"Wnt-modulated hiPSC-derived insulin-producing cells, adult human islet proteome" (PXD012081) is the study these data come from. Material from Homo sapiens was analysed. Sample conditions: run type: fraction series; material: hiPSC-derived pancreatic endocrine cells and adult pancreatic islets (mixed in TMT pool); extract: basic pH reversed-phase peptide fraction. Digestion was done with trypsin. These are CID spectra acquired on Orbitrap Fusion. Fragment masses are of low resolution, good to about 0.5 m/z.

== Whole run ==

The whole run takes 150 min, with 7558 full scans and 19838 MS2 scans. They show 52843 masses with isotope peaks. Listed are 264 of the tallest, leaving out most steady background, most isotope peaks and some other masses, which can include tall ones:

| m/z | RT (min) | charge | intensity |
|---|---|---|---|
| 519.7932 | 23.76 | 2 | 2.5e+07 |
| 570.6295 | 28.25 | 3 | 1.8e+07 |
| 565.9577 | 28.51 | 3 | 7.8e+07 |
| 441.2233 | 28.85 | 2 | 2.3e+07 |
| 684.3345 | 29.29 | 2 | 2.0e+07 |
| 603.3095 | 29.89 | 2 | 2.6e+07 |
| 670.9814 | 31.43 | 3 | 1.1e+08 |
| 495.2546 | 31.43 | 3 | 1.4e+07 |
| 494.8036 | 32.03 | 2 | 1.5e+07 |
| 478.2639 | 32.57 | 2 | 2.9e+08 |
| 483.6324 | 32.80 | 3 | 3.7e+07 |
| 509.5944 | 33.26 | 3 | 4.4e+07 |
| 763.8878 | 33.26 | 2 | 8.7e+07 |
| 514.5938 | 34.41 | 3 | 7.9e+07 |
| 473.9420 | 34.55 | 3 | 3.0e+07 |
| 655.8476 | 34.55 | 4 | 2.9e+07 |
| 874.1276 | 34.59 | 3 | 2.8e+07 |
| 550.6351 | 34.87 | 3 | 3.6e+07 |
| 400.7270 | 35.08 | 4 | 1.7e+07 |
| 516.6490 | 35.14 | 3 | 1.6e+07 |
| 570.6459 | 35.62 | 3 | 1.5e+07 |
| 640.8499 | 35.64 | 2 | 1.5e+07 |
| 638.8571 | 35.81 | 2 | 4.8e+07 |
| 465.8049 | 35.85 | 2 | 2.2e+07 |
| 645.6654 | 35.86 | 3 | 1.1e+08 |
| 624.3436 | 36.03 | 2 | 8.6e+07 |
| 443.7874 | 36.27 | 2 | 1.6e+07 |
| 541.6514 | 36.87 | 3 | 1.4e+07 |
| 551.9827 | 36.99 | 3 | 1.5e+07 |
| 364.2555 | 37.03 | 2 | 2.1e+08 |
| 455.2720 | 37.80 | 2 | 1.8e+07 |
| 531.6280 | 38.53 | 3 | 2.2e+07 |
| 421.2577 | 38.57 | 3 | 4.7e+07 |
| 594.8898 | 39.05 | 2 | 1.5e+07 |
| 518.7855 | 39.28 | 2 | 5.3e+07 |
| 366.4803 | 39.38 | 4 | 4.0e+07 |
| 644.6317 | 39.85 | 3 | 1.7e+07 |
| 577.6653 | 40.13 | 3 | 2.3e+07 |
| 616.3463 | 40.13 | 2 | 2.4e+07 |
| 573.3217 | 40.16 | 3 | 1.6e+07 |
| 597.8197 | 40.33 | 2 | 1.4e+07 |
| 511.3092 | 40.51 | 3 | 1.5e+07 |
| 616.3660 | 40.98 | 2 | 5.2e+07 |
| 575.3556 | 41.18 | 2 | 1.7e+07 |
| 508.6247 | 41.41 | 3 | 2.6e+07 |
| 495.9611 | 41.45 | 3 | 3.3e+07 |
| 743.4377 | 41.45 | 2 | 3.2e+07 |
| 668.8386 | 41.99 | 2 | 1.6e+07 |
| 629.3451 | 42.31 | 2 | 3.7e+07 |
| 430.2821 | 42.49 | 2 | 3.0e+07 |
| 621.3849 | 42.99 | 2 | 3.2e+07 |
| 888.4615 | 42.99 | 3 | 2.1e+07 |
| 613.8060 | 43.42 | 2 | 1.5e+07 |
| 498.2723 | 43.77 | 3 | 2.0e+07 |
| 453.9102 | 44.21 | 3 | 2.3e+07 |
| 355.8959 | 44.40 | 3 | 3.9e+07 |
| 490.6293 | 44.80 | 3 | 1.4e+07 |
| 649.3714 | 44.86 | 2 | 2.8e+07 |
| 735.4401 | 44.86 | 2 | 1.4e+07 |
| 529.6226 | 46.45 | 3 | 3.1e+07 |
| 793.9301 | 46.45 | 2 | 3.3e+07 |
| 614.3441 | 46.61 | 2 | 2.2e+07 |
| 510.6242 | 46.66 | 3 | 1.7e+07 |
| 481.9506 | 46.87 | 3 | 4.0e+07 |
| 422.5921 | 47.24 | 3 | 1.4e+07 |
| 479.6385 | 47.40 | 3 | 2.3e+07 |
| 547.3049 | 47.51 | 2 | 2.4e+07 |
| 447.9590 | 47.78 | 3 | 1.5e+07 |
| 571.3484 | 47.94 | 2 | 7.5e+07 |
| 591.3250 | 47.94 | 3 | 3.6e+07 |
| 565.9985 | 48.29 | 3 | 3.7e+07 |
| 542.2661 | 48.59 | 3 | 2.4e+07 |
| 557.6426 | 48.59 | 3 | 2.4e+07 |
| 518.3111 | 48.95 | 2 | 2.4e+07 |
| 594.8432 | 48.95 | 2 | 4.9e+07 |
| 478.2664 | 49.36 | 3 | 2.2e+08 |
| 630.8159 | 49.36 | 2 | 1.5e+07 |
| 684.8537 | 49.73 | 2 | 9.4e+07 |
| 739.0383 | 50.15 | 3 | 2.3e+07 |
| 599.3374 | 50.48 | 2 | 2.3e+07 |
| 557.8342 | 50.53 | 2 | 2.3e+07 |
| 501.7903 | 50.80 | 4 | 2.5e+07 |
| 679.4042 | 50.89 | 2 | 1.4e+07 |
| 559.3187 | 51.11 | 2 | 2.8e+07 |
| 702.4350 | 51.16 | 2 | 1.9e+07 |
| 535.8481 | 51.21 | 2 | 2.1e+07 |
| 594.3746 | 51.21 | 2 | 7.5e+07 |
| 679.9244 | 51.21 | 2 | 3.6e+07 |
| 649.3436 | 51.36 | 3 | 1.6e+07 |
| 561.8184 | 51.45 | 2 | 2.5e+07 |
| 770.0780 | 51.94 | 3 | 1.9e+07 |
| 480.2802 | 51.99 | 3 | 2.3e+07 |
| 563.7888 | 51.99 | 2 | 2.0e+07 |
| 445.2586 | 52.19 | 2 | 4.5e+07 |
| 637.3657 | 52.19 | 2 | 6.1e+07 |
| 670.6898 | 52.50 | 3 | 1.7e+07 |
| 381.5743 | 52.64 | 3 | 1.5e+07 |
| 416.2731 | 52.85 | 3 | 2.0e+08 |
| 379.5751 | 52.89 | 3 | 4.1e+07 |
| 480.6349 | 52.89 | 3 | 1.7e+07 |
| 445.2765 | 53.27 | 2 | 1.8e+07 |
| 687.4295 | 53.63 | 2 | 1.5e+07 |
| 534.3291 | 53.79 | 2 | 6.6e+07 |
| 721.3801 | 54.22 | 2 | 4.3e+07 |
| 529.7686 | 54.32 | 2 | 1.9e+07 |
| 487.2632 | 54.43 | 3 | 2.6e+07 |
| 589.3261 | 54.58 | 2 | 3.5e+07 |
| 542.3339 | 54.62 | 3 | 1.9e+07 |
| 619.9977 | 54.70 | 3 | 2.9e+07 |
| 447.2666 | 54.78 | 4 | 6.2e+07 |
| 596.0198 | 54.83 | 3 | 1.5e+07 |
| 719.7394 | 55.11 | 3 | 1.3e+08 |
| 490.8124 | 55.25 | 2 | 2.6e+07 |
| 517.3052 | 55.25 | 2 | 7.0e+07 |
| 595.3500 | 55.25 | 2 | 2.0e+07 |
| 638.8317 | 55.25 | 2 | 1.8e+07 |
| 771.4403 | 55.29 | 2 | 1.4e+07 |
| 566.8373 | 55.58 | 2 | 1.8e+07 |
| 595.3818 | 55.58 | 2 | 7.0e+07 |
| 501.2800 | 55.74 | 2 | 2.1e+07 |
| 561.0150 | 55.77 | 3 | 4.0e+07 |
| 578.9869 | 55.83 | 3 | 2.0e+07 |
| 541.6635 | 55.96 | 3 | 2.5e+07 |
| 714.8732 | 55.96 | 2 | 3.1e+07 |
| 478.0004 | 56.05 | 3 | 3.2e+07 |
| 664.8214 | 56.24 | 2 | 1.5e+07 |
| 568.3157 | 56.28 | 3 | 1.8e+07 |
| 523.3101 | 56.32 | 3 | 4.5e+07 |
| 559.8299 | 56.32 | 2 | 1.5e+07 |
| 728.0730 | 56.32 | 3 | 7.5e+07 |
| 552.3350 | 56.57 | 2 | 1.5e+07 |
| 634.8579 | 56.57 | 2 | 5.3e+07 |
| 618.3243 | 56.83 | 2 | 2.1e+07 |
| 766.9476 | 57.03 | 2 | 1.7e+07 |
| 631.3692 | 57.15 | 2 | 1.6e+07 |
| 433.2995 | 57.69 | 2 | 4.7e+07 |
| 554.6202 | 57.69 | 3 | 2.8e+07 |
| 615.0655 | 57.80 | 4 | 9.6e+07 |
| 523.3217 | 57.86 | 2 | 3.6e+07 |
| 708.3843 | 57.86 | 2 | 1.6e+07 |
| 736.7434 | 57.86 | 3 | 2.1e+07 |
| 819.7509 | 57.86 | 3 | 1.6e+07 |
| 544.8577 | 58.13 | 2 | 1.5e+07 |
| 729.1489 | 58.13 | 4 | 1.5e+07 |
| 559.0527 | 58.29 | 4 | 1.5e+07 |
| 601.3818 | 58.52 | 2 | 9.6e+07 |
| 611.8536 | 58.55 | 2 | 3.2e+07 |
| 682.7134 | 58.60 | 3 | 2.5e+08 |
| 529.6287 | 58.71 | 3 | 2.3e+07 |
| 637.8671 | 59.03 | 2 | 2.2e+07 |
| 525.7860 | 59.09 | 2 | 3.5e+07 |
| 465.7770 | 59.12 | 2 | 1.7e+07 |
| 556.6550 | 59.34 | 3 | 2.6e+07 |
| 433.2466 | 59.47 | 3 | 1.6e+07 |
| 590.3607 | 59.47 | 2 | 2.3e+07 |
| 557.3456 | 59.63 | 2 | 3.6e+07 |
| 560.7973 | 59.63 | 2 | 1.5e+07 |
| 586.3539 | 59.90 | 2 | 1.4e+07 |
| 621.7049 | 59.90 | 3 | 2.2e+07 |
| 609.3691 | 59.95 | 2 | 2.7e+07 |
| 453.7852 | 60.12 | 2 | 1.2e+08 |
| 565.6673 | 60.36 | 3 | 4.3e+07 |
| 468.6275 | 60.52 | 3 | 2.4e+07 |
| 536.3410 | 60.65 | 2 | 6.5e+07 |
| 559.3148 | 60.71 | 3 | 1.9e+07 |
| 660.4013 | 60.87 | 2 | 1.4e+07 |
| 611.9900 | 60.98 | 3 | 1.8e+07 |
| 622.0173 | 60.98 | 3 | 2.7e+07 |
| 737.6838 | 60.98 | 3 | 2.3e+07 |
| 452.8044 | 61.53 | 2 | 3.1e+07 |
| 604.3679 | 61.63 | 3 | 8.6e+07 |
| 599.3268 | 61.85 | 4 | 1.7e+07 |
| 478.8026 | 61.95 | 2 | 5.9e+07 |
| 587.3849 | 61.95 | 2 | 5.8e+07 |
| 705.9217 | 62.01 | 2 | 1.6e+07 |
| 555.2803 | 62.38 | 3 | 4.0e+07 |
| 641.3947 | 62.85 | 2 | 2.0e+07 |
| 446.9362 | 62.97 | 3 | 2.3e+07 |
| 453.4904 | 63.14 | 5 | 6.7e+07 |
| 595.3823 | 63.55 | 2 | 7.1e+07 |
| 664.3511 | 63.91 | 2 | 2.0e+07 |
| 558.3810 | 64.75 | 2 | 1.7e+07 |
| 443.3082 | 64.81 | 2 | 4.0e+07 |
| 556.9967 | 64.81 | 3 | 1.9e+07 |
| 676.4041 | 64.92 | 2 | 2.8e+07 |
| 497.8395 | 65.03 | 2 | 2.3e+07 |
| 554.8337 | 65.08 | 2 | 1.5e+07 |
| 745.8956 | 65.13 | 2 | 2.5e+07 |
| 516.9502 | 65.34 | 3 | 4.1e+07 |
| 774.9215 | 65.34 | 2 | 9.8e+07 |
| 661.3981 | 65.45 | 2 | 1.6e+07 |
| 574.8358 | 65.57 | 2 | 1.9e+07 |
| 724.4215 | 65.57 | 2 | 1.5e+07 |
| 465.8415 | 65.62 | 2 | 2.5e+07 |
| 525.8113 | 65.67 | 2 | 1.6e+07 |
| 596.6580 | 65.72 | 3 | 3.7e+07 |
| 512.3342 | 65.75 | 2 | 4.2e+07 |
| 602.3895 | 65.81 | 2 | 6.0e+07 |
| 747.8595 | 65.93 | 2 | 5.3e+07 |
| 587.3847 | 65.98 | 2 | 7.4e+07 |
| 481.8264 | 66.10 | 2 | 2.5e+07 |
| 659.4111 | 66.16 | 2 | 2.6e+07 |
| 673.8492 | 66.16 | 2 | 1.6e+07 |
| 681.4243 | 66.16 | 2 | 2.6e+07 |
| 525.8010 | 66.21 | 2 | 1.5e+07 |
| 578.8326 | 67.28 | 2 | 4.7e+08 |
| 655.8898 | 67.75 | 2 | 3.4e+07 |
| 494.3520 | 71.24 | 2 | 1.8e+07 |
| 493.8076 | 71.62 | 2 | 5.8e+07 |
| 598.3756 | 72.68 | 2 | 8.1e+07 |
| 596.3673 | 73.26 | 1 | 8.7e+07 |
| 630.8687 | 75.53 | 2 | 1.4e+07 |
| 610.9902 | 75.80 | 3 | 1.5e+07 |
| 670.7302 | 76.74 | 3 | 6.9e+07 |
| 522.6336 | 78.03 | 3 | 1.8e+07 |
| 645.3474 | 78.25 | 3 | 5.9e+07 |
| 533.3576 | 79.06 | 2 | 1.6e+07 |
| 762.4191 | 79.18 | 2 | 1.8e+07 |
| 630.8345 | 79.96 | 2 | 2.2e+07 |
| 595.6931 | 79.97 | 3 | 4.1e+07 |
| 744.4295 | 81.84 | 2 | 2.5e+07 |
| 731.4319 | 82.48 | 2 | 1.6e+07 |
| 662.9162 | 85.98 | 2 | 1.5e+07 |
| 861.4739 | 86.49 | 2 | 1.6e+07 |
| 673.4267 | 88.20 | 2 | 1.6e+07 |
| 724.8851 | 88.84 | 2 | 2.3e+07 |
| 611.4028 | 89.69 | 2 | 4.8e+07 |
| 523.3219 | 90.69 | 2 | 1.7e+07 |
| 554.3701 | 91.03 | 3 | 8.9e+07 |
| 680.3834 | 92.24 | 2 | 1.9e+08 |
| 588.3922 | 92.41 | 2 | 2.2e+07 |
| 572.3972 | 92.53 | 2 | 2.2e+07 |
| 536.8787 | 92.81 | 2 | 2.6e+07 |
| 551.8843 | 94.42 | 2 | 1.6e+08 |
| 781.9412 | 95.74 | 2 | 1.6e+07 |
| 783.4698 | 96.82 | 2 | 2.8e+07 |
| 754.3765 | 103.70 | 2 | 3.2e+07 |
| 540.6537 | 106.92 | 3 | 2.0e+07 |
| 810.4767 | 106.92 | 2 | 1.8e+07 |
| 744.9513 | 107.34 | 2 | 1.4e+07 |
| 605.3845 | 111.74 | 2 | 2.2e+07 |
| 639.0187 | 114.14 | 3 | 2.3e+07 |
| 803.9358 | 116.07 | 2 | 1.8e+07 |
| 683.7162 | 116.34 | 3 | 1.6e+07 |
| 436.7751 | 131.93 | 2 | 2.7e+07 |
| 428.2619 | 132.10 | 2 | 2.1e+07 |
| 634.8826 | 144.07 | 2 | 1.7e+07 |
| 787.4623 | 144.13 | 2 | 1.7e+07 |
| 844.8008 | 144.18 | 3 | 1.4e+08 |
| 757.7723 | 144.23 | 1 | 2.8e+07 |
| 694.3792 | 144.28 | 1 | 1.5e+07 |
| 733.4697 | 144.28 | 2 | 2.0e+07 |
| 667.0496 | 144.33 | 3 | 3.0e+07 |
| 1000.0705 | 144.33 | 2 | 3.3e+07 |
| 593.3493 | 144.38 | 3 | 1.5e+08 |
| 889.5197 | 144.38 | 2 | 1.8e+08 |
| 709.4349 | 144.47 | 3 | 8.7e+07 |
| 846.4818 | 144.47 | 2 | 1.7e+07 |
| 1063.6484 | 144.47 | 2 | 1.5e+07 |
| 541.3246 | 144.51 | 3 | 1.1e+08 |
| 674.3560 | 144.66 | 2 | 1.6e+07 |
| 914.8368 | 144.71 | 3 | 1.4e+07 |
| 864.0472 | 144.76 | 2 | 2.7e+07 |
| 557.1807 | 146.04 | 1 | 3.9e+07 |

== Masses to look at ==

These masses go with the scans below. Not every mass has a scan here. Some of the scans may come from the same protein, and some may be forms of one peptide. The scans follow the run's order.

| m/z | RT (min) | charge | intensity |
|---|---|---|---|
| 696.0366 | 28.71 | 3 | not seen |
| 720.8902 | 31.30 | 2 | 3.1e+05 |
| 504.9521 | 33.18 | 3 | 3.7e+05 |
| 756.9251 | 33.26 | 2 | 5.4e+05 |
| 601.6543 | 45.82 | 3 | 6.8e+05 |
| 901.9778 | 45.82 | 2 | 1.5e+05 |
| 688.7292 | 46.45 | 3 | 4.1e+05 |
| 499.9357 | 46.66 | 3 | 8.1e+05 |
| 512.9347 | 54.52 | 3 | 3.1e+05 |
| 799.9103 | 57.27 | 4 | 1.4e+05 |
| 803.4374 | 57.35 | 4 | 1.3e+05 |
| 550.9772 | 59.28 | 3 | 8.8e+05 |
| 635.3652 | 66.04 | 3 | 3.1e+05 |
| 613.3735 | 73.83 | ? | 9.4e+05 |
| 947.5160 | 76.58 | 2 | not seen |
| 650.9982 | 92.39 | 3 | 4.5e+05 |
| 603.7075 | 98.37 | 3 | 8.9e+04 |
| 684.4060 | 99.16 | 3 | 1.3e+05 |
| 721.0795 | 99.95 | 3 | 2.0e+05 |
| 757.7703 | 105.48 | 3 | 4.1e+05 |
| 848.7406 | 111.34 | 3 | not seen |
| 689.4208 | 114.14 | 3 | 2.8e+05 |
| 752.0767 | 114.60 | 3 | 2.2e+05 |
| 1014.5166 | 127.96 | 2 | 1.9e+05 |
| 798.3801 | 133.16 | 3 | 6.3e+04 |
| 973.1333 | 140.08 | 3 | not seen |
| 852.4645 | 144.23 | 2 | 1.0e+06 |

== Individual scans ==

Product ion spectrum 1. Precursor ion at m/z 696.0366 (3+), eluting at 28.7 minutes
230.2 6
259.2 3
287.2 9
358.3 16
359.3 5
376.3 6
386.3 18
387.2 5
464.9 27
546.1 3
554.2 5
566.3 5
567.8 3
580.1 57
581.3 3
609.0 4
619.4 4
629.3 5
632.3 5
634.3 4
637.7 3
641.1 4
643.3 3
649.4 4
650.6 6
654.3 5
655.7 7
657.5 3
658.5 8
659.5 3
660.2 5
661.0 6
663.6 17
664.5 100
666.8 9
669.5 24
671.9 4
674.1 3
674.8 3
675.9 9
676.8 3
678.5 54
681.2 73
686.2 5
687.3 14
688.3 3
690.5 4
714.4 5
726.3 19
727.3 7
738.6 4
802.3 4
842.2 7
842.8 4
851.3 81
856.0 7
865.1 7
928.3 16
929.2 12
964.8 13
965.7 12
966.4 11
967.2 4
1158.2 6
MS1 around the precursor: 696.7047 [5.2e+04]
Rank 1: [TMT6plex]-GVPAGN[Deamidated]SDTEGGQPGRK[TMT6plex], 0.95
From: Apoptotic chromatin condensation inducer in the nucleus (ACIN1, Q9UKV3)
Matched peaks:
- y_1, 376.3
- y_4, 686.2
- y_11²⁺, 681.2
- y_14²⁺, 802.3
- y_15²⁺, 851.3
- b_1, 287.2
- b_2, 386.3
- b_4, 554.2
- b_6, 726.3
- b_16²⁺, 856.0
- a_2 or y_1-H2O, 358.3
- b_8²⁺ or y_7²⁺, 464.9
- y_9²⁺ or b_10²⁺, 580.1
- b_8 or y_7, 928.3
- b_2 M+1, 387.2
- b_6 M+1, 727.3

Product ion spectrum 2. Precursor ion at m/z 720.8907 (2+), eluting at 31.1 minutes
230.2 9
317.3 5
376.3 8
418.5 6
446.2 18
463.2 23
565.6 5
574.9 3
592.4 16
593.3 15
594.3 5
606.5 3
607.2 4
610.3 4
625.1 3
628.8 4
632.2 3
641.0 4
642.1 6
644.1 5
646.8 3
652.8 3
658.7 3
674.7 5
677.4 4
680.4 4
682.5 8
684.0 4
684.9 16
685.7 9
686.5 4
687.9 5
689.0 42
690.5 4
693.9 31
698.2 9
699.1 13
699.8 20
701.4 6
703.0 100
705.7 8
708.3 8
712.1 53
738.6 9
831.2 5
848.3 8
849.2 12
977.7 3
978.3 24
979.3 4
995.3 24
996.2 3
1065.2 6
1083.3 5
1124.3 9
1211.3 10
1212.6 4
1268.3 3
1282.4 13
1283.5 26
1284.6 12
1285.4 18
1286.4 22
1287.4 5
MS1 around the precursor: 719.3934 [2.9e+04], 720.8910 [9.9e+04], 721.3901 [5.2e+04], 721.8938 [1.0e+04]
Rank 1: [TMT6plex]-SEFQQESK[TMT6plex], 0.98
From: Protein FAM76B (FAM76B, Q5HYJ3)
Matched peaks:
- y_1, 376.3
- y_2, 463.2
- y_3, 592.4
- y_5, 848.3
- y_6, 995.3
- y_7, 1124.3
- b_2, 446.2
- b_5, 849.2
- b_6, 978.3
- p-H2O²⁺, 712.1
- b_6 M+1, 979.3
- y_6 M+1, 996.2

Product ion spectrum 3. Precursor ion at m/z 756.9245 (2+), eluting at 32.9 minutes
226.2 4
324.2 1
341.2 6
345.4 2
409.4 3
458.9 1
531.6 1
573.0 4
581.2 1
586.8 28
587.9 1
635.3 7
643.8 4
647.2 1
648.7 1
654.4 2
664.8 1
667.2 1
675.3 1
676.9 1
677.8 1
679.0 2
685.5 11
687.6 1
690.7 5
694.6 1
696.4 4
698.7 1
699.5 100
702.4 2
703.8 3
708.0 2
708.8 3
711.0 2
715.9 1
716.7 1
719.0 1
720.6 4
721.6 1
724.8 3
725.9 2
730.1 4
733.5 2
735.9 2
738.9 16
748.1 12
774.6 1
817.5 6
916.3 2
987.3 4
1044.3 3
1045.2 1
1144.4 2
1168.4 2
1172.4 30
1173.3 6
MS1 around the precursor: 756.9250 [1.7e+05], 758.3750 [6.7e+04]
Rank 1: [TMT6plex]-DK[TMT6plex]DVAGQPQP, 0.99
From: Large neutral amino acids transporter small subunit 2 (SLC7A8, Q9UHI5)
Matched peaks:
- y_3, 341.2
- y_7, 696.4
- b_2, 702.4
- b_3, 817.5
- b_4, 916.3
- b_7, 1172.4
- b_7²⁺, 586.8
- b_8²⁺, 635.3
- b_9²⁺, 699.5
- y_2-H2O, 226.2
- b_2-NH3, 685.5
- p-H2O²⁺, 748.1
- b_7 M+1, 1173.3

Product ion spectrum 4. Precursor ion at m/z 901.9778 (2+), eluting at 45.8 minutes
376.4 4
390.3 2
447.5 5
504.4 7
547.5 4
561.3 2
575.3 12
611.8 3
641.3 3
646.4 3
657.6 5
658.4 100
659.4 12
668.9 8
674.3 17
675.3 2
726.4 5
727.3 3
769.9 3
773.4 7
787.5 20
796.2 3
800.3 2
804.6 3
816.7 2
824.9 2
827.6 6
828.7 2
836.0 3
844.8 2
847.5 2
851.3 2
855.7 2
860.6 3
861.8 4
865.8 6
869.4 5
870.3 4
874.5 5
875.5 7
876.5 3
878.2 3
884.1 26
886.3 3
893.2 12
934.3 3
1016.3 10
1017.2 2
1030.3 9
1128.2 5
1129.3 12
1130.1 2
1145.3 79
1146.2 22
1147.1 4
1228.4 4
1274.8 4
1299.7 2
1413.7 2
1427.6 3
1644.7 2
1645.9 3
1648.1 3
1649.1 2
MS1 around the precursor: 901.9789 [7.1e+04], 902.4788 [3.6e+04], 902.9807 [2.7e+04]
Rank 1: [TMT6plex]-C[Carbamidomethyl]NAVINEDPNAK[TMT6plex], 0.99
From: Kinesin-like protein KIF1B (KIF1B, O60333)
Matched peaks:
- y_1, 376.4
- y_2, 447.5
- y_3, 561.3
- y_4, 658.4
- y_5, 773.4
- y_7, 1016.3
- y_8, 1129.3
- y_10, 1299.7
- y_11, 1413.7
- b_1, 390.3
- b_3, 575.3
- b_4, 674.3
- b_5, 787.5
- b_7, 1030.3
- b_8, 1145.3
- b_11, 1427.6
- a_4, 646.4
- p-H2O²⁺, 893.2
- y_4 M+1, 659.4
- b_4 M+1, 675.3
- y_7 M+1, 1017.2
- y_8 M+1, 1130.1
- b_8 M+1, 1146.2

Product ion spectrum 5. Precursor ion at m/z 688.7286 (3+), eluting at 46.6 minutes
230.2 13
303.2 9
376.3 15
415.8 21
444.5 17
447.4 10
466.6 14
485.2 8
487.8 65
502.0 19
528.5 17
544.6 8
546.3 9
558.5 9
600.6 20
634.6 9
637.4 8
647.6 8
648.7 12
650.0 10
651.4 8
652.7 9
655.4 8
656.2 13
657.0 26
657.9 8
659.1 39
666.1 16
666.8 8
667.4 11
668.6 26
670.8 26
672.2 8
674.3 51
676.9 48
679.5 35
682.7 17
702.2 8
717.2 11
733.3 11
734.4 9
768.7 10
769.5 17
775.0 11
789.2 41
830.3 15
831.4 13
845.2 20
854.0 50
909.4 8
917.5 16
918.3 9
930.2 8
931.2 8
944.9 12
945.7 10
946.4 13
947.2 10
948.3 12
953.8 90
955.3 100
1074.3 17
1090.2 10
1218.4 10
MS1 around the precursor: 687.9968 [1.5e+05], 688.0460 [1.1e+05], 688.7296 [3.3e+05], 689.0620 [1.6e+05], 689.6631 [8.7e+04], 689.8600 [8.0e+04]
Rank 1: [TMT6plex]-QGISSMQESGPK[TMT6plex]K[TMT6plex], 0.99
From: Transcription initiation factor IIE subunit beta (GTF2E2, P29084)
Matched peaks:
- y_1, 376.3
- y_4²⁺, 444.5
- y_5²⁺, 487.8
- y_12²⁺, 854.0
- b_3, 528.5
- b_12²⁺ or y_12-H2O²⁺, 845.2

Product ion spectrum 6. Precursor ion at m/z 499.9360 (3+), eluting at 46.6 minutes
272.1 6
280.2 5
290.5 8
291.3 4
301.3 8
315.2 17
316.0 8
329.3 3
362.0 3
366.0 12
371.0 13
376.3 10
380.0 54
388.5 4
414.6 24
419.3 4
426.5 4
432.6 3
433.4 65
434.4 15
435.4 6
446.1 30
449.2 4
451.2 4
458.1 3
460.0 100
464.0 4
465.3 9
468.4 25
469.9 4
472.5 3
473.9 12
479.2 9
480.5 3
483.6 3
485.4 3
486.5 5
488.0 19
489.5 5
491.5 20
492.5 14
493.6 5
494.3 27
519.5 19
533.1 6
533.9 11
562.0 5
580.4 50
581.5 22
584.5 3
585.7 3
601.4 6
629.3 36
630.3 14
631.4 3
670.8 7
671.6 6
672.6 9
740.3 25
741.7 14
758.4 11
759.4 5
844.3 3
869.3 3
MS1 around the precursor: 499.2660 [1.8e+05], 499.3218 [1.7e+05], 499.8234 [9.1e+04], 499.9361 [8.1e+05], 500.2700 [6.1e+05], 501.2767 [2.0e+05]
Rank 1: [TMT6plex]-VYHEC[Carbamidomethyl]FGK[TMT6plex], 0.99
From: Ski oncogene (SKI, P12755)
Matched peaks:
- y_1, 376.3
- y_2, 433.4
- y_3, 580.4
- b_1, 329.3
- b_3, 629.3
- b_3²⁺, 315.2
- b_4, 758.4
- b_4²⁺, 380.0
- b_5²⁺, 460.0
- a_1, 301.3
- a_3, 601.4
- y_4²⁺ or b_4-H2O²⁺, 371.0
- y_2 M+1, 434.4
- y_3 M+1, 581.5
- b_3 M+1, 630.3
- b_4 M+1, 759.4

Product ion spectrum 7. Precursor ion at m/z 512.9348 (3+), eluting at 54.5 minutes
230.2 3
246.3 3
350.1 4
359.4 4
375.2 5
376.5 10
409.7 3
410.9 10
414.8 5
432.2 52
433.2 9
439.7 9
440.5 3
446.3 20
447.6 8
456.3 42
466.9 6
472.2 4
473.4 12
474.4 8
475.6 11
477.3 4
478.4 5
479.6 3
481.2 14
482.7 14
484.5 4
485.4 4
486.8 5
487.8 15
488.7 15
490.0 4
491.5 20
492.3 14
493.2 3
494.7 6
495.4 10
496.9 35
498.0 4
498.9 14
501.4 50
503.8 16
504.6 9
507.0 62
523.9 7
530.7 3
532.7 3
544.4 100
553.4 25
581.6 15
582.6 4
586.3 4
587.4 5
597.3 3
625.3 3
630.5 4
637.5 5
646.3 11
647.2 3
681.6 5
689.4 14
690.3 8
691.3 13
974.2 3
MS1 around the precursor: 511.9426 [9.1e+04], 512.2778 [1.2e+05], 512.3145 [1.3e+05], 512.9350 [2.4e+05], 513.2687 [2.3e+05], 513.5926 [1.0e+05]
Rank 1: [TMT6plex]-ETASAMATLGEAR, 0.99
From: Lysine-specific demethylase 5B (KDM5B, Q9UGL1)
Matched peaks:
- y_2, 246.3
- y_3, 375.2
- y_4, 432.2
- y_10²⁺, 503.8
- b_5, 689.4
- b_6²⁺, 410.9
- b_7²⁺, 446.3
- b_8²⁺, 496.9
- b_9²⁺, 553.4
- b_8-H2O²⁺, 487.8
- b_9-H2O²⁺, 544.4
- b_10²⁺ or y_12-NH3²⁺, 581.6
- y_6 or b_11²⁺, 646.3
- p-H2O³⁺, 507.0
- y_4 M+1, 433.2
- b_5 M+1, 690.3

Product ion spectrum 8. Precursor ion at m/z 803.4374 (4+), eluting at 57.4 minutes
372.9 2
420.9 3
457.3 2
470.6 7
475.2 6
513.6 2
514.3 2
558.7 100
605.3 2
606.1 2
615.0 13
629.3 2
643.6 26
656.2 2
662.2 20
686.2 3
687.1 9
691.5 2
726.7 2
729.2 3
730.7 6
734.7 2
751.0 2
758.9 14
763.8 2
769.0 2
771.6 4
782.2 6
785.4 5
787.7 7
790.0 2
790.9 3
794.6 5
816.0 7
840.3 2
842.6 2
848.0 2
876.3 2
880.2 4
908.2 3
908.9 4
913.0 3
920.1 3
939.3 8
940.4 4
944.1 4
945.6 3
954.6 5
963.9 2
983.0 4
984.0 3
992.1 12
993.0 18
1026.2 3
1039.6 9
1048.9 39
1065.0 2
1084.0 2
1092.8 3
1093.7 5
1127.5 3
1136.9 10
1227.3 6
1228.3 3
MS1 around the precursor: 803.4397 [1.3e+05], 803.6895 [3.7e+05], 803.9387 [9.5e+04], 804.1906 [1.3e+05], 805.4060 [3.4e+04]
Rank 1: [TMT6plex]-TGSPGGPGVSGGSPAGGAGGGSSGLPPSTK[TMT6plex]K[TMT6plex], 0.99
From: Cytoplasmic dynein 1 light intermediate chain 1 (DYNC1LI1, Q9Y6G9)
Matched peaks:
- y_6²⁺, 558.7
- y_7²⁺, 615.0
- y_8²⁺, 643.6
- y_9²⁺, 687.1
- y_11²⁺, 758.9
- y_17²⁺, 944.1
- y_18²⁺, 993.0
- y_18³⁺, 662.2
- b_3, 475.2
- b_5, 629.3
- b_6, 686.2
- b_8, 840.3
- b_9, 939.3
- b_21²⁺, 876.3
- b_24²⁺, 992.1
- b_25²⁺, 1048.9
- b_25-H2O²⁺, 1039.6
- y_22²⁺ or b_27-H2O²⁺, 1136.9
- b_9 M+1, 940.4

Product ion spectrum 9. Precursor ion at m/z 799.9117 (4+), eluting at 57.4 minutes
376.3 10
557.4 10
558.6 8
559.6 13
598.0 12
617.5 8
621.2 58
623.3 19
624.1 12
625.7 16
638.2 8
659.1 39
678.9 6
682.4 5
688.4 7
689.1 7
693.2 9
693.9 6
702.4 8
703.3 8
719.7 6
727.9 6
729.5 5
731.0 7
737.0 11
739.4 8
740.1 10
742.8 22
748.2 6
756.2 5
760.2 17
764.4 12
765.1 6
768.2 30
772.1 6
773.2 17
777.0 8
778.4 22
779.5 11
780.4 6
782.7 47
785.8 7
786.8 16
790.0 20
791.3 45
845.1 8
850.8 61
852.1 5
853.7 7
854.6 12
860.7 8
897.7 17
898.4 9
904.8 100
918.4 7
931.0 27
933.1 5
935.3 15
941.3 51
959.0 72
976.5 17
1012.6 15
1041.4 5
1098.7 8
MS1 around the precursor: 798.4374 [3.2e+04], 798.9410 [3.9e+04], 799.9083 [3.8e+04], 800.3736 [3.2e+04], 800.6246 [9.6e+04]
Rank 1: [TMT6plex]-DSHSSEEDEASSQTDLSQTISK[TMT6plex]K[TMT6plex], 0.90
From: Torsin-1A-interacting protein 1 (TOR1AIP1, Q5JTV8)
Matched peaks:
- y_1, 376.3
- y_7²⁺, 625.7
- y_10²⁺, 790.0
- y_12²⁺, 897.7
- y_14²⁺, 976.5
- y_15²⁺, 1041.4
- y_16²⁺, 1098.7
- b_9²⁺, 623.3
- b_10²⁺, 659.1
- b_11²⁺, 702.4
- b_14²⁺, 860.7
- b_4-H2O, 638.2
- b_12-H2O²⁺, 737.0
- y_13²⁺ or b_22³⁺, 941.3

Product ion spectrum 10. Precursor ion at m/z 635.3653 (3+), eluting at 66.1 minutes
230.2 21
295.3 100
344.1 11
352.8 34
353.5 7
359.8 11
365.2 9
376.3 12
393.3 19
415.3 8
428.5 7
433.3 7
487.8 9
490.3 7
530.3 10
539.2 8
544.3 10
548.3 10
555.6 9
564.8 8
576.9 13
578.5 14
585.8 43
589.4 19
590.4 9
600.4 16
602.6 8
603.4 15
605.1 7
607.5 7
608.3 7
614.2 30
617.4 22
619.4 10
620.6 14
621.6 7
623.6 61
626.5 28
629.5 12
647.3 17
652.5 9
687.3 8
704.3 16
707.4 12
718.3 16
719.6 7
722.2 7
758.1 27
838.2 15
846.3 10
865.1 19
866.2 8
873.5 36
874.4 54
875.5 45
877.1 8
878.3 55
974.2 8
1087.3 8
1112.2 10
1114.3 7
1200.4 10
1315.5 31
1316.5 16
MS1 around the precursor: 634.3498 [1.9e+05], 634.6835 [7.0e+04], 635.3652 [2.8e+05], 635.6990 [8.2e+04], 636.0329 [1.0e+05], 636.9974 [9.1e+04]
Rank 1: [TMT6plex]-C[Carbamidomethyl]ASVAQQLLN[Deamidated]GK[TMT6plex]R, 0.99
From: Lysine-specific demethylase 5B (KDM5B, Q9UGL1)
Matched peaks:
- y_3, 589.4
- y_3²⁺, 295.3
- y_4, 704.3
- y_4²⁺, 352.8
- y_7³⁺, 353.5
- y_11²⁺, 722.2
- y_12²⁺, 758.1
- b_3, 548.3
- b_4, 647.3
- b_5, 718.3
- b_6, 846.3
- b_7²⁺, 487.8
- b_8²⁺, 544.3
- b_10, 1315.5
- y_4-NH3 or b_11²⁺, 687.3
- y_3 M+1, 590.4
- b_10 M+1, 1316.5

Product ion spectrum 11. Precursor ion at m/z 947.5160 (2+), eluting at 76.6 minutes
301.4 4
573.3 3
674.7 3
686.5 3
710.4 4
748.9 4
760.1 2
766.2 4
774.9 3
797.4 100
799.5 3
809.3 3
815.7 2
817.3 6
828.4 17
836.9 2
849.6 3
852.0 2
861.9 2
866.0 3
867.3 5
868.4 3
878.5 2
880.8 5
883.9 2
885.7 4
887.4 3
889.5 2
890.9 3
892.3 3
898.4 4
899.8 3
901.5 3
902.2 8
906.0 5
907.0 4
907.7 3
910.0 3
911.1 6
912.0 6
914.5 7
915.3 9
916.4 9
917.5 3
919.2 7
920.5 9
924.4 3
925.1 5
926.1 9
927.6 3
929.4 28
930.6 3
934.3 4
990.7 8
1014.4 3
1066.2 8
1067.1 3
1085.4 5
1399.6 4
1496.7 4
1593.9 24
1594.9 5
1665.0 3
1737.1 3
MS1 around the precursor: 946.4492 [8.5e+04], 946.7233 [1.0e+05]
Rank 1: [TMT6plex]-APPGGAEAGEPTTLLQR, 0.90
From: DNA-binding protein RFX5 (RFX5, P48382)
Matched peaks:
- y_7, 828.4
- y_14, 1399.6
- y_15, 1496.7
- y_15²⁺, 748.9
- y_16, 1593.9
- y_16²⁺, 797.4
- b_7, 809.3
- b_10, 1066.2
- b_9-NH3, 920.5
- b_10 M+1, 1067.1
- y_16 M+1, 1594.9

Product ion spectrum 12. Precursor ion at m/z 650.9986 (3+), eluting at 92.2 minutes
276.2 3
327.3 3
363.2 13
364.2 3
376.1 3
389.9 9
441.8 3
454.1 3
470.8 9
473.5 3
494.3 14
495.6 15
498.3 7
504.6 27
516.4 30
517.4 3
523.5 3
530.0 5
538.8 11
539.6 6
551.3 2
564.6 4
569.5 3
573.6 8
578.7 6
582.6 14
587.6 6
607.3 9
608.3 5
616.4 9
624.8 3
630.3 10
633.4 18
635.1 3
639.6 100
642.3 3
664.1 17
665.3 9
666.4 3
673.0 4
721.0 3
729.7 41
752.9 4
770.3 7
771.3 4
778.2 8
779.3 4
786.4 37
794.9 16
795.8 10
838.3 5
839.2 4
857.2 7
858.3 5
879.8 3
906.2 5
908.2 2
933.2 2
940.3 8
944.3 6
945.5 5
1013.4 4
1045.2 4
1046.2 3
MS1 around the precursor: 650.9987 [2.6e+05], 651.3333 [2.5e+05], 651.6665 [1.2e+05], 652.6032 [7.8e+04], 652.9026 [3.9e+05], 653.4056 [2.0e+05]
Rank 1: [TMT6plex]-SAYGGLQTSSYLMSTR, 0.99
From: Neurofilament light polypeptide (NEFL, P07196)
Matched peaks:
- y_2, 276.2
- y_3, 363.2
- y_4, 494.3
- y_5, 607.3
- y_6, 770.3
- y_8, 944.3
- b_3, 551.3
- b_6, 778.2
- b_6²⁺, 389.9
- b_8²⁺, 504.6
- b_12²⁺, 729.7
- b_13²⁺, 794.9
- b_8-H2O²⁺, 495.6
- b_9-H2O²⁺, 538.8
- b_10-H2O²⁺, 582.6
- b_11-H2O²⁺ or y_12-NH3²⁺, 664.1
- y_3 M+1, 364.2
- y_6 M+1, 771.3
- b_6 M+1, 779.3

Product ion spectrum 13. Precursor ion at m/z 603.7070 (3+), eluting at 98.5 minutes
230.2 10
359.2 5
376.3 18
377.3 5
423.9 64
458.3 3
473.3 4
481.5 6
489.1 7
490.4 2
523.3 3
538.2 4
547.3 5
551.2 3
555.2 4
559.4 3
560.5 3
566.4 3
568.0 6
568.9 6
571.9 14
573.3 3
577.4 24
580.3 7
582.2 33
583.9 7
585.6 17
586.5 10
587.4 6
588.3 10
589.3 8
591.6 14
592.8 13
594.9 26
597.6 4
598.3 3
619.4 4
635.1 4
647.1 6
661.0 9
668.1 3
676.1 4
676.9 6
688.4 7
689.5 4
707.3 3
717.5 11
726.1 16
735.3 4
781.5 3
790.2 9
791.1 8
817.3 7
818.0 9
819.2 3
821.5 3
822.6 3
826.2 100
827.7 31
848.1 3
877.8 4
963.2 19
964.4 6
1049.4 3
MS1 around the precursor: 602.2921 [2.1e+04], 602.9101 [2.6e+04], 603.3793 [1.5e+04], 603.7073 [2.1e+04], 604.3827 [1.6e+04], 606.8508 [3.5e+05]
Rank 1: [TMT6plex]-EVNYIDK[TMT6plex]IK[TMT6plex], 0.99
From: Quinone oxidoreductase (CRYZ, Q08257)
Matched peaks:
- y_1, 376.3
- y_2, 489.1
- y_6²⁺, 619.4
- y_8²⁺, 726.1
- b_2, 458.3
- b_4, 735.3
- b_6, 963.2
- b_7²⁺, 661.0
- b_8²⁺, 717.5
- y_1 M+1, 377.3
- b_6 M+1, 964.4

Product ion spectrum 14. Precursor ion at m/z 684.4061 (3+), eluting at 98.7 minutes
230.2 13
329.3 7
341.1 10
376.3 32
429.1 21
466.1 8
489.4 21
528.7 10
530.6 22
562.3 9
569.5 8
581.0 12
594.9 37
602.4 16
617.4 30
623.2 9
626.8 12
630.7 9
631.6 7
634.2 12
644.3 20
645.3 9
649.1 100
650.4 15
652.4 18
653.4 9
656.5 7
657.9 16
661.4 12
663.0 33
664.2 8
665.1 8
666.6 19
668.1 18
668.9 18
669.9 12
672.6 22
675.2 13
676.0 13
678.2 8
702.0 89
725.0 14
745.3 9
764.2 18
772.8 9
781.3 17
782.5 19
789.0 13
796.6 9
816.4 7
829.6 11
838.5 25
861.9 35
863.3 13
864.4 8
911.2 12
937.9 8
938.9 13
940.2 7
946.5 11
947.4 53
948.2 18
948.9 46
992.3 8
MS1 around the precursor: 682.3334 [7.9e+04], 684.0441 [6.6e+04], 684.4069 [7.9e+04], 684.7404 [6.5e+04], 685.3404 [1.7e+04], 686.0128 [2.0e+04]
Rank 1: [TMT6plex]-VMIK[TMT6plex]EEVDSSVK[TMT6plex], 0.99
From: SPATS2-like protein (SPATS2L, Q9NUQ6)
Matched peaks:
- y_1, 376.3
- y_3, 562.3
- y_4, 649.1
- y_5, 764.2
- y_6, 863.3
- y_7, 992.3
- y_10²⁺, 796.6
- y_11²⁺, 861.9
- b_1, 329.3
- b_6²⁺, 594.9
- b_7²⁺, 644.3
- b_8²⁺, 702.0
- b_9²⁺, 745.3
- b_10²⁺, 789.0
- b_11²⁺, 838.5
- p-H2O³⁺, 678.2
- y_6 M+1, 864.4

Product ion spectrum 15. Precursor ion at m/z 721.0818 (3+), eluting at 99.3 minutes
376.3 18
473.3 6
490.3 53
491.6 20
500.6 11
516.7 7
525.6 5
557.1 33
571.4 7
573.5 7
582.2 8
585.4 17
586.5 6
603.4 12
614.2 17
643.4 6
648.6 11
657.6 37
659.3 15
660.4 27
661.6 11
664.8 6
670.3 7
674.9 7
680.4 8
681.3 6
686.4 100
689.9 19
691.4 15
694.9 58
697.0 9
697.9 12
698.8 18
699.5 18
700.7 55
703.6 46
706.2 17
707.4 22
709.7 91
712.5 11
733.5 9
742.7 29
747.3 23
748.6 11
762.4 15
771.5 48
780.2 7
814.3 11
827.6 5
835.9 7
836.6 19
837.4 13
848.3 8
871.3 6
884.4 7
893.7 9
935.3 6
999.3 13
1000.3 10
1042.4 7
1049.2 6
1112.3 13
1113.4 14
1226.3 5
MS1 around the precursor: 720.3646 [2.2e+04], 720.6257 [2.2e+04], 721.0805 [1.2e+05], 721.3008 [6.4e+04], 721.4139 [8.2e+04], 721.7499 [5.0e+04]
Rank 1: [TMT6plex]-EILTQGQINSTSGLNK[TMT6plex], 0.99
From: Lysine-specific demethylase 9 (RSBN1, Q5VWQ0)
Matched peaks:
- y_1, 376.3
- y_2, 490.3
- y_3, 603.4
- y_4, 660.4
- y_5, 747.3
- y_8²⁺, 525.6
- b_3, 585.4
- b_4, 686.4
- b_8²⁺, 557.1
- b_9²⁺, 614.2
- b_10²⁺, 657.6
- b_15²⁺, 893.7
- y_2-NH3, 473.3
- y_4-NH3, 643.4
- b_14-H2O²⁺, 827.6
- b_15-H2O²⁺, 884.4
- b_14²⁺ or y_14-H2O²⁺, 836.6
- b_3 M+1, 586.5
- y_4 M+1, 661.6

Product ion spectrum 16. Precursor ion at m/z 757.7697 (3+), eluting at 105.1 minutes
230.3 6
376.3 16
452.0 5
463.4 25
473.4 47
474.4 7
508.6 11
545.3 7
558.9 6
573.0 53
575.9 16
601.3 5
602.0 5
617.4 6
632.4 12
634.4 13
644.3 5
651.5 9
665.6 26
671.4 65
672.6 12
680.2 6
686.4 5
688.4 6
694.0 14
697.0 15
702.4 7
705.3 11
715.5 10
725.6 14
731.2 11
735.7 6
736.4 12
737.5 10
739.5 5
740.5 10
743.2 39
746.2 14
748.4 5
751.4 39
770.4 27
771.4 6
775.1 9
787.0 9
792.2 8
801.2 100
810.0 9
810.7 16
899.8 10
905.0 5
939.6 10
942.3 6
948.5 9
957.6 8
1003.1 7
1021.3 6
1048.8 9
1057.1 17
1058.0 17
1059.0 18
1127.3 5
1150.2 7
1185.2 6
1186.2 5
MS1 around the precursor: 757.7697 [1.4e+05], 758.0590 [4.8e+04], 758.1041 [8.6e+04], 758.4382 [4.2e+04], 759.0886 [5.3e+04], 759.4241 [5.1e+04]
Rank 1: [TMT6plex]-WEK[TMT6plex]LEGQGDVPTPK[TMT6plex], 0.99
From: Protein SGT1 homolog (SUGT1, Q9Y2Z0)
Matched peaks:
- y_1, 376.3
- y_2, 473.4
- y_4, 671.4
- y_5, 770.4
- b_2, 545.3
- b_3²⁺, 452.0
- b_4²⁺, 508.6
- b_5²⁺, 573.0
- b_6²⁺, 601.3
- b_7²⁺, 665.6
- b_8²⁺, 694.0
- b_9²⁺, 751.4
- b_10²⁺, 801.2
- b_12²⁺, 899.8
- b_13²⁺, 948.5
- b_10-H2O²⁺, 792.2
- b_13-H2O²⁺, 939.6
- y_2 M+1, 474.4
- y_4 M+1, 672.6
- y_5 M+1, 771.4

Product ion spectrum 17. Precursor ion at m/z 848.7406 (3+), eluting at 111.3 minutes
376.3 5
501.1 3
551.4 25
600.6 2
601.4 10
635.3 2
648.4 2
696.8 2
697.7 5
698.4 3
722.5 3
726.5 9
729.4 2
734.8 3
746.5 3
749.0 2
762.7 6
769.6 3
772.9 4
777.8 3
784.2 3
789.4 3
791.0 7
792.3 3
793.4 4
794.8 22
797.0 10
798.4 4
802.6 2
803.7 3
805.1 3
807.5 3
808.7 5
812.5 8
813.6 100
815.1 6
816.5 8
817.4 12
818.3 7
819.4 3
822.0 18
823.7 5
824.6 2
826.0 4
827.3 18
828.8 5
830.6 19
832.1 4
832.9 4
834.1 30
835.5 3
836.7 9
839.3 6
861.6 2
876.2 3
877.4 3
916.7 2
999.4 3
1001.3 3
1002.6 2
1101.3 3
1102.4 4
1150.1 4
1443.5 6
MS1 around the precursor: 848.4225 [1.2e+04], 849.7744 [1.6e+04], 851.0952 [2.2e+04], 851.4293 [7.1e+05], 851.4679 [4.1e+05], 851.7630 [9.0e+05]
Rank 1: [Acetyl]-M[Oxidation]DEQSQGMQGPPVPQFQPQK[TMT6plex], 0.60 or [Acetyl]-MDEQSQGM[Oxidation]QGPPVPQFQPQK[TMT6plex], 0.30
The fragments leave the site open.
From: Serine/threonine-protein kinase Nek7 (NEK7, Q8TDX7)
Matched peaks (first sequence):
- y_1, 376.3
- y_3, 601.4
- y_4, 729.4
- y_7²⁺, 551.4
- y_11²⁺, 726.5
- b_7, 834.1
- b_13, 1443.5
- b_13²⁺, 722.5
- b_7-NH3, 817.4
- b_7-NH3 M+1, 818.3

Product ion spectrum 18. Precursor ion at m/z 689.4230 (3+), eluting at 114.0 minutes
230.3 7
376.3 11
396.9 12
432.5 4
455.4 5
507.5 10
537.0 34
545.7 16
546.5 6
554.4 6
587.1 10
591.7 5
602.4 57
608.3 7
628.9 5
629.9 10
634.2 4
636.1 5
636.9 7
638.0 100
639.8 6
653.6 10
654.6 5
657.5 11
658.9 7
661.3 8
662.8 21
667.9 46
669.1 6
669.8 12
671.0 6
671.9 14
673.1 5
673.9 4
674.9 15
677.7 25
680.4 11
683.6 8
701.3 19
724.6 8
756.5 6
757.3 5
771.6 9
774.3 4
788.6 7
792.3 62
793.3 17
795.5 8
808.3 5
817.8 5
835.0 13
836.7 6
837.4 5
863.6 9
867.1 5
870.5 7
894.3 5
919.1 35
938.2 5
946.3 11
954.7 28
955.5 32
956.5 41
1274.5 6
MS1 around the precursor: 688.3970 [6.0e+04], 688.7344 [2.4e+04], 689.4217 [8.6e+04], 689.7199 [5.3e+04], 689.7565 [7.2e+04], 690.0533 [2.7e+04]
Rank 1: [TMT6plex]-PAGVLGAVNK[TMT6plex]PLSATGR, 0.99
From: Sister chromatid cohesion protein PDS5 homolog A (PDS5A, Q29RF7)
Matched peaks:
- y_7, 701.3
- y_9²⁺, 587.1
- y_11²⁺, 671.9
- y_13²⁺, 757.3
- y_15²⁺, 835.0
- y_16²⁺, 870.5
- b_3, 455.4
- b_4, 554.4
- b_6, 724.6
- b_7, 795.5
- b_12²⁺, 788.6
- b_10-NH3²⁺ or b_10-H2O²⁺, 674.9

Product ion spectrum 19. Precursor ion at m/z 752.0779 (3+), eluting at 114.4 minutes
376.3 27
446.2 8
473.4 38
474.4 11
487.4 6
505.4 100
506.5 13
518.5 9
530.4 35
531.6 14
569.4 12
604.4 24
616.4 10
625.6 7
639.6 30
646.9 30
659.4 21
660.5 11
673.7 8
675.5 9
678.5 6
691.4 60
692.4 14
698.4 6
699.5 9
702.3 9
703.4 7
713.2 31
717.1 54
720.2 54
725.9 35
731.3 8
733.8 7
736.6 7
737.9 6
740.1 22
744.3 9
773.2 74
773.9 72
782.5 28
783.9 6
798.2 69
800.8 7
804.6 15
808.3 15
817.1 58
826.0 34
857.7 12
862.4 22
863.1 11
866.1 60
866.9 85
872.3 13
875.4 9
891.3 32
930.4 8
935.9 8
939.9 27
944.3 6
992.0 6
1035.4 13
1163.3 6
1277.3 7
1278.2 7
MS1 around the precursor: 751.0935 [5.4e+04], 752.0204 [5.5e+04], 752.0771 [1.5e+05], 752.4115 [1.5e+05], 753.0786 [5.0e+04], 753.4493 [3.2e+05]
Rank 1: [TMT6plex]-AMLAQQYQEGTLSVEK[TMT6plex], 0.99
From: Epiplakin (EPPK1, P58107)
Matched peaks:
- y_1, 376.3
- y_2, 505.4
- y_3, 604.4
- y_4, 691.4
- y_5, 804.6
- b_4, 616.4
- b_5, 744.3
- b_7, 1035.4
- b_7²⁺, 518.5
- b_9²⁺, 646.9
- b_10²⁺, 675.5
- b_11²⁺, 725.9
- b_12²⁺, 782.5
- b_13²⁺, 826.0
- b_14²⁺, 875.4
- b_15²⁺, 939.9
- y_2-H2O, 487.4
- b_11-H2O²⁺, 717.1
- b_13-H2O²⁺, 817.1
- y_2 M+1, 506.5
- y_4 M+1, 692.4

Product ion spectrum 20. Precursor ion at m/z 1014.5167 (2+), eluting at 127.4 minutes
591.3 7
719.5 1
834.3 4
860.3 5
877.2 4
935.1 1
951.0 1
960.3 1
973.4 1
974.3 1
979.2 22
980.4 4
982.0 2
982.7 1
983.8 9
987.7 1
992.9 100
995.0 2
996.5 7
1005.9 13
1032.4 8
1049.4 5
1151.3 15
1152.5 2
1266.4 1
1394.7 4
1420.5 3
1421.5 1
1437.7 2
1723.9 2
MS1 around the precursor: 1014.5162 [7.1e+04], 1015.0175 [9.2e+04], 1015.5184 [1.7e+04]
Rank 1: unassigned

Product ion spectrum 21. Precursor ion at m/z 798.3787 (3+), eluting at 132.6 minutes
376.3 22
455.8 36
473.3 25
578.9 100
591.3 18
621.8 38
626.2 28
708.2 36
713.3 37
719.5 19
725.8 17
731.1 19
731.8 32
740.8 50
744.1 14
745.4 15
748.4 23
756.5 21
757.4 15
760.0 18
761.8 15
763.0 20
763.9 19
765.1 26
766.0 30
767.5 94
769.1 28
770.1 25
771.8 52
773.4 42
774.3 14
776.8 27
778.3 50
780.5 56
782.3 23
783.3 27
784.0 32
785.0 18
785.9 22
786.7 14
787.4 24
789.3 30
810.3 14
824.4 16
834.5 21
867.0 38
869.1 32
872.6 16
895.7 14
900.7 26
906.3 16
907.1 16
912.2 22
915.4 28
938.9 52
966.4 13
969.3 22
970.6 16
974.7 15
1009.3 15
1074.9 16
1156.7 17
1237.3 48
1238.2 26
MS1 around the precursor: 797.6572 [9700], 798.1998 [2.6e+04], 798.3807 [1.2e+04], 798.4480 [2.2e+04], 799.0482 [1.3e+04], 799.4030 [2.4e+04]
Rank 1: [TMT6plex]-GPQ[Deamidated]LFHMDPSGTFVQC[Carbamidomethyl]DAR, 0.30
From: Proteasome subunit alpha type-5 (PSMA5, P28066), if the peptide is right
Matched peaks:
- y_6, 748.4
- y_11, 1237.3
- b_4, 626.2
- b_5, 773.4
- b_6²⁺, 455.8
- b_8²⁺, 578.9
- b_17²⁺, 1074.9
- b_5 M+1, 774.3
- y_11 M+1, 1238.2

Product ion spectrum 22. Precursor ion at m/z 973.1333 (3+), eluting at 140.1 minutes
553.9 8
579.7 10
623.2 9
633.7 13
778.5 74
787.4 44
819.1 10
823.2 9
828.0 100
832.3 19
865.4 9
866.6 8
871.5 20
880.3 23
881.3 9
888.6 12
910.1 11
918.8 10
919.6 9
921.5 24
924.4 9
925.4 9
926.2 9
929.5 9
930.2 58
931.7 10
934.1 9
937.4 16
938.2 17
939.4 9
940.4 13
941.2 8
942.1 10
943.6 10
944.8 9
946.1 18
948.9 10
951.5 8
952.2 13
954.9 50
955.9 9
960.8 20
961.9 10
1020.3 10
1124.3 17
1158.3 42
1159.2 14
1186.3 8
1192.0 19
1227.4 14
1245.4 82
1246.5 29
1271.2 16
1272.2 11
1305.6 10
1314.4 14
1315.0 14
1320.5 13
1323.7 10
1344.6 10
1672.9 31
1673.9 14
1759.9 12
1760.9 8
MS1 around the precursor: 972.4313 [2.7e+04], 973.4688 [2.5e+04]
Rank 1: [TMT6plex]-SC[Carbamidomethyl]QSMTSLFSNTVSPTQDGTSSLPR, 0.90
From: Tetratricopeptide repeat protein 28 (TTC28, Q96AY4)
Matched peaks:
- y_8, 832.3
- y_11, 1158.3
- y_11²⁺, 579.7
- y_12, 1245.4
- y_12²⁺, 623.2
- y_13, 1344.6
- b_5, 823.2
- b_6, 924.4
- b_8, 1124.3
- b_9, 1271.2
- b_12²⁺, 787.4
- b_13, 1672.9
- b_14²⁺, 880.3
- b_23²⁺, 1323.7
- b_12-H2O²⁺, 778.5
- b_13-H2O²⁺, 828.0
- b_14-H2O²⁺, 871.5
- b_23-H2O²⁺, 1314.4
- y_11 M+1, 1159.2
- y_12 M+1, 1246.5
- b_9 M+1, 1272.2
- b_13 M+1, 1673.9

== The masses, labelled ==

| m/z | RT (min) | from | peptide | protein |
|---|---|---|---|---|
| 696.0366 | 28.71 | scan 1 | [TMT6plex]-GVPAGN[Deamidated]SDTEGGQPGRK[TMT6plex] | ACIN1 |
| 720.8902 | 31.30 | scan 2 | [TMT6plex]-SEFQQESK[TMT6plex] | FAM76B |
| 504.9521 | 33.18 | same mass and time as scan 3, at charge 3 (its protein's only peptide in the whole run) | [TMT6plex]-DK[TMT6plex]DVAGQPQP | SLC7A8 (rests on one peptide) |
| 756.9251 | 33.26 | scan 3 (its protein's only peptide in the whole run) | [TMT6plex]-DK[TMT6plex]DVAGQPQP | SLC7A8 (rests on one peptide) |
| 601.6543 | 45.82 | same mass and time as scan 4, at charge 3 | [TMT6plex]-C[Carbamidomethyl]NAVINEDPNAK[TMT6plex] | KIF1B |
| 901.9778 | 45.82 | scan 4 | [TMT6plex]-C[Carbamidomethyl]NAVINEDPNAK[TMT6plex] | KIF1B |
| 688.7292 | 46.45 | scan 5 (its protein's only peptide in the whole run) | [TMT6plex]-QGISSMQESGPK[TMT6plex]K[TMT6plex] | GTF2E2 (rests on one peptide) |
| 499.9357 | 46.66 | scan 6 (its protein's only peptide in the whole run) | [TMT6plex]-VYHEC[Carbamidomethyl]FGK[TMT6plex] | SKI (rests on one peptide) |
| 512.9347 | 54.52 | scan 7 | [TMT6plex]-ETASAMATLGEAR | KDM5B |
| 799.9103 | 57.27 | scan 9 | [TMT6plex]-DSHSSEEDEASSQTDLSQTISK[TMT6plex]K[TMT6plex] | TOR1AIP1 |
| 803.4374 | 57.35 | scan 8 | [TMT6plex]-TGSPGGPGVSGGSPAGGAGGGSSGLPPSTK[TMT6plex]K[TMT6plex] | DYNC1LI1 |
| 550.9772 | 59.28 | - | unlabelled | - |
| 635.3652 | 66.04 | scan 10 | [TMT6plex]-C[Carbamidomethyl]ASVAQQLLN[Deamidated]GK[TMT6plex]R | KDM5B |
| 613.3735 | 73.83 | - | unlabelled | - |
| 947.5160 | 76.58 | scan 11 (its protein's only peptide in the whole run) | [TMT6plex]-APPGGAEAGEPTTLLQR | RFX5 (rests on one peptide) |
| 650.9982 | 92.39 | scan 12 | [TMT6plex]-SAYGGLQTSSYLMSTR | NEFL |
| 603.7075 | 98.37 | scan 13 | [TMT6plex]-EVNYIDK[TMT6plex]IK[TMT6plex] | CRYZ |
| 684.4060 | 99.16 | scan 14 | [TMT6plex]-VMIK[TMT6plex]EEVDSSVK[TMT6plex] | SPATS2L |
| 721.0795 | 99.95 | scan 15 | [TMT6plex]-EILTQGQINSTSGLNK[TMT6plex] | RSBN1 |
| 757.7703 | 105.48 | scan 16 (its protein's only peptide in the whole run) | [TMT6plex]-WEK[TMT6plex]LEGQGDVPTPK[TMT6plex] | SUGT1 (rests on one peptide) |
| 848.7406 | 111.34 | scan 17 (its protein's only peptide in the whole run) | [Acetyl]-M[Oxidation]DEQSQGMQGPPVPQFQPQK[TMT6plex] (site uncertain) | NEK7 (rests on one peptide) |
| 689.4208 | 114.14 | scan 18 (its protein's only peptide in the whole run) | [TMT6plex]-PAGVLGAVNK[TMT6plex]PLSATGR | PDS5A (rests on one peptide) |
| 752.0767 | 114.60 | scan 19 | [TMT6plex]-AMLAQQYQEGTLSVEK[TMT6plex] | EPPK1 |
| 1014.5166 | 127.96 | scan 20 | unlabelled | - |
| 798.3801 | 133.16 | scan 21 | [TMT6plex]-GPQ[Deamidated]LFHMDPSGTFVQC[Carbamidomethyl]DAR (only a guess) | PSMA5, if the peptide is right |
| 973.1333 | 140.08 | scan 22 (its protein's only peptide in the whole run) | [TMT6plex]-SC[Carbamidomethyl]QSMTSLFSNTVSPTQDGTSSLPR | TTC28 (rests on one peptide) |
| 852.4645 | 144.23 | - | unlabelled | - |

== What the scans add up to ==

- Scans 7 and 10: 2 peptides of Lysine-specific demethylase 5B (KDM5B, Q9UGL1). These scans cover residues 810-822 and 1137-1149 of its 1544 residues.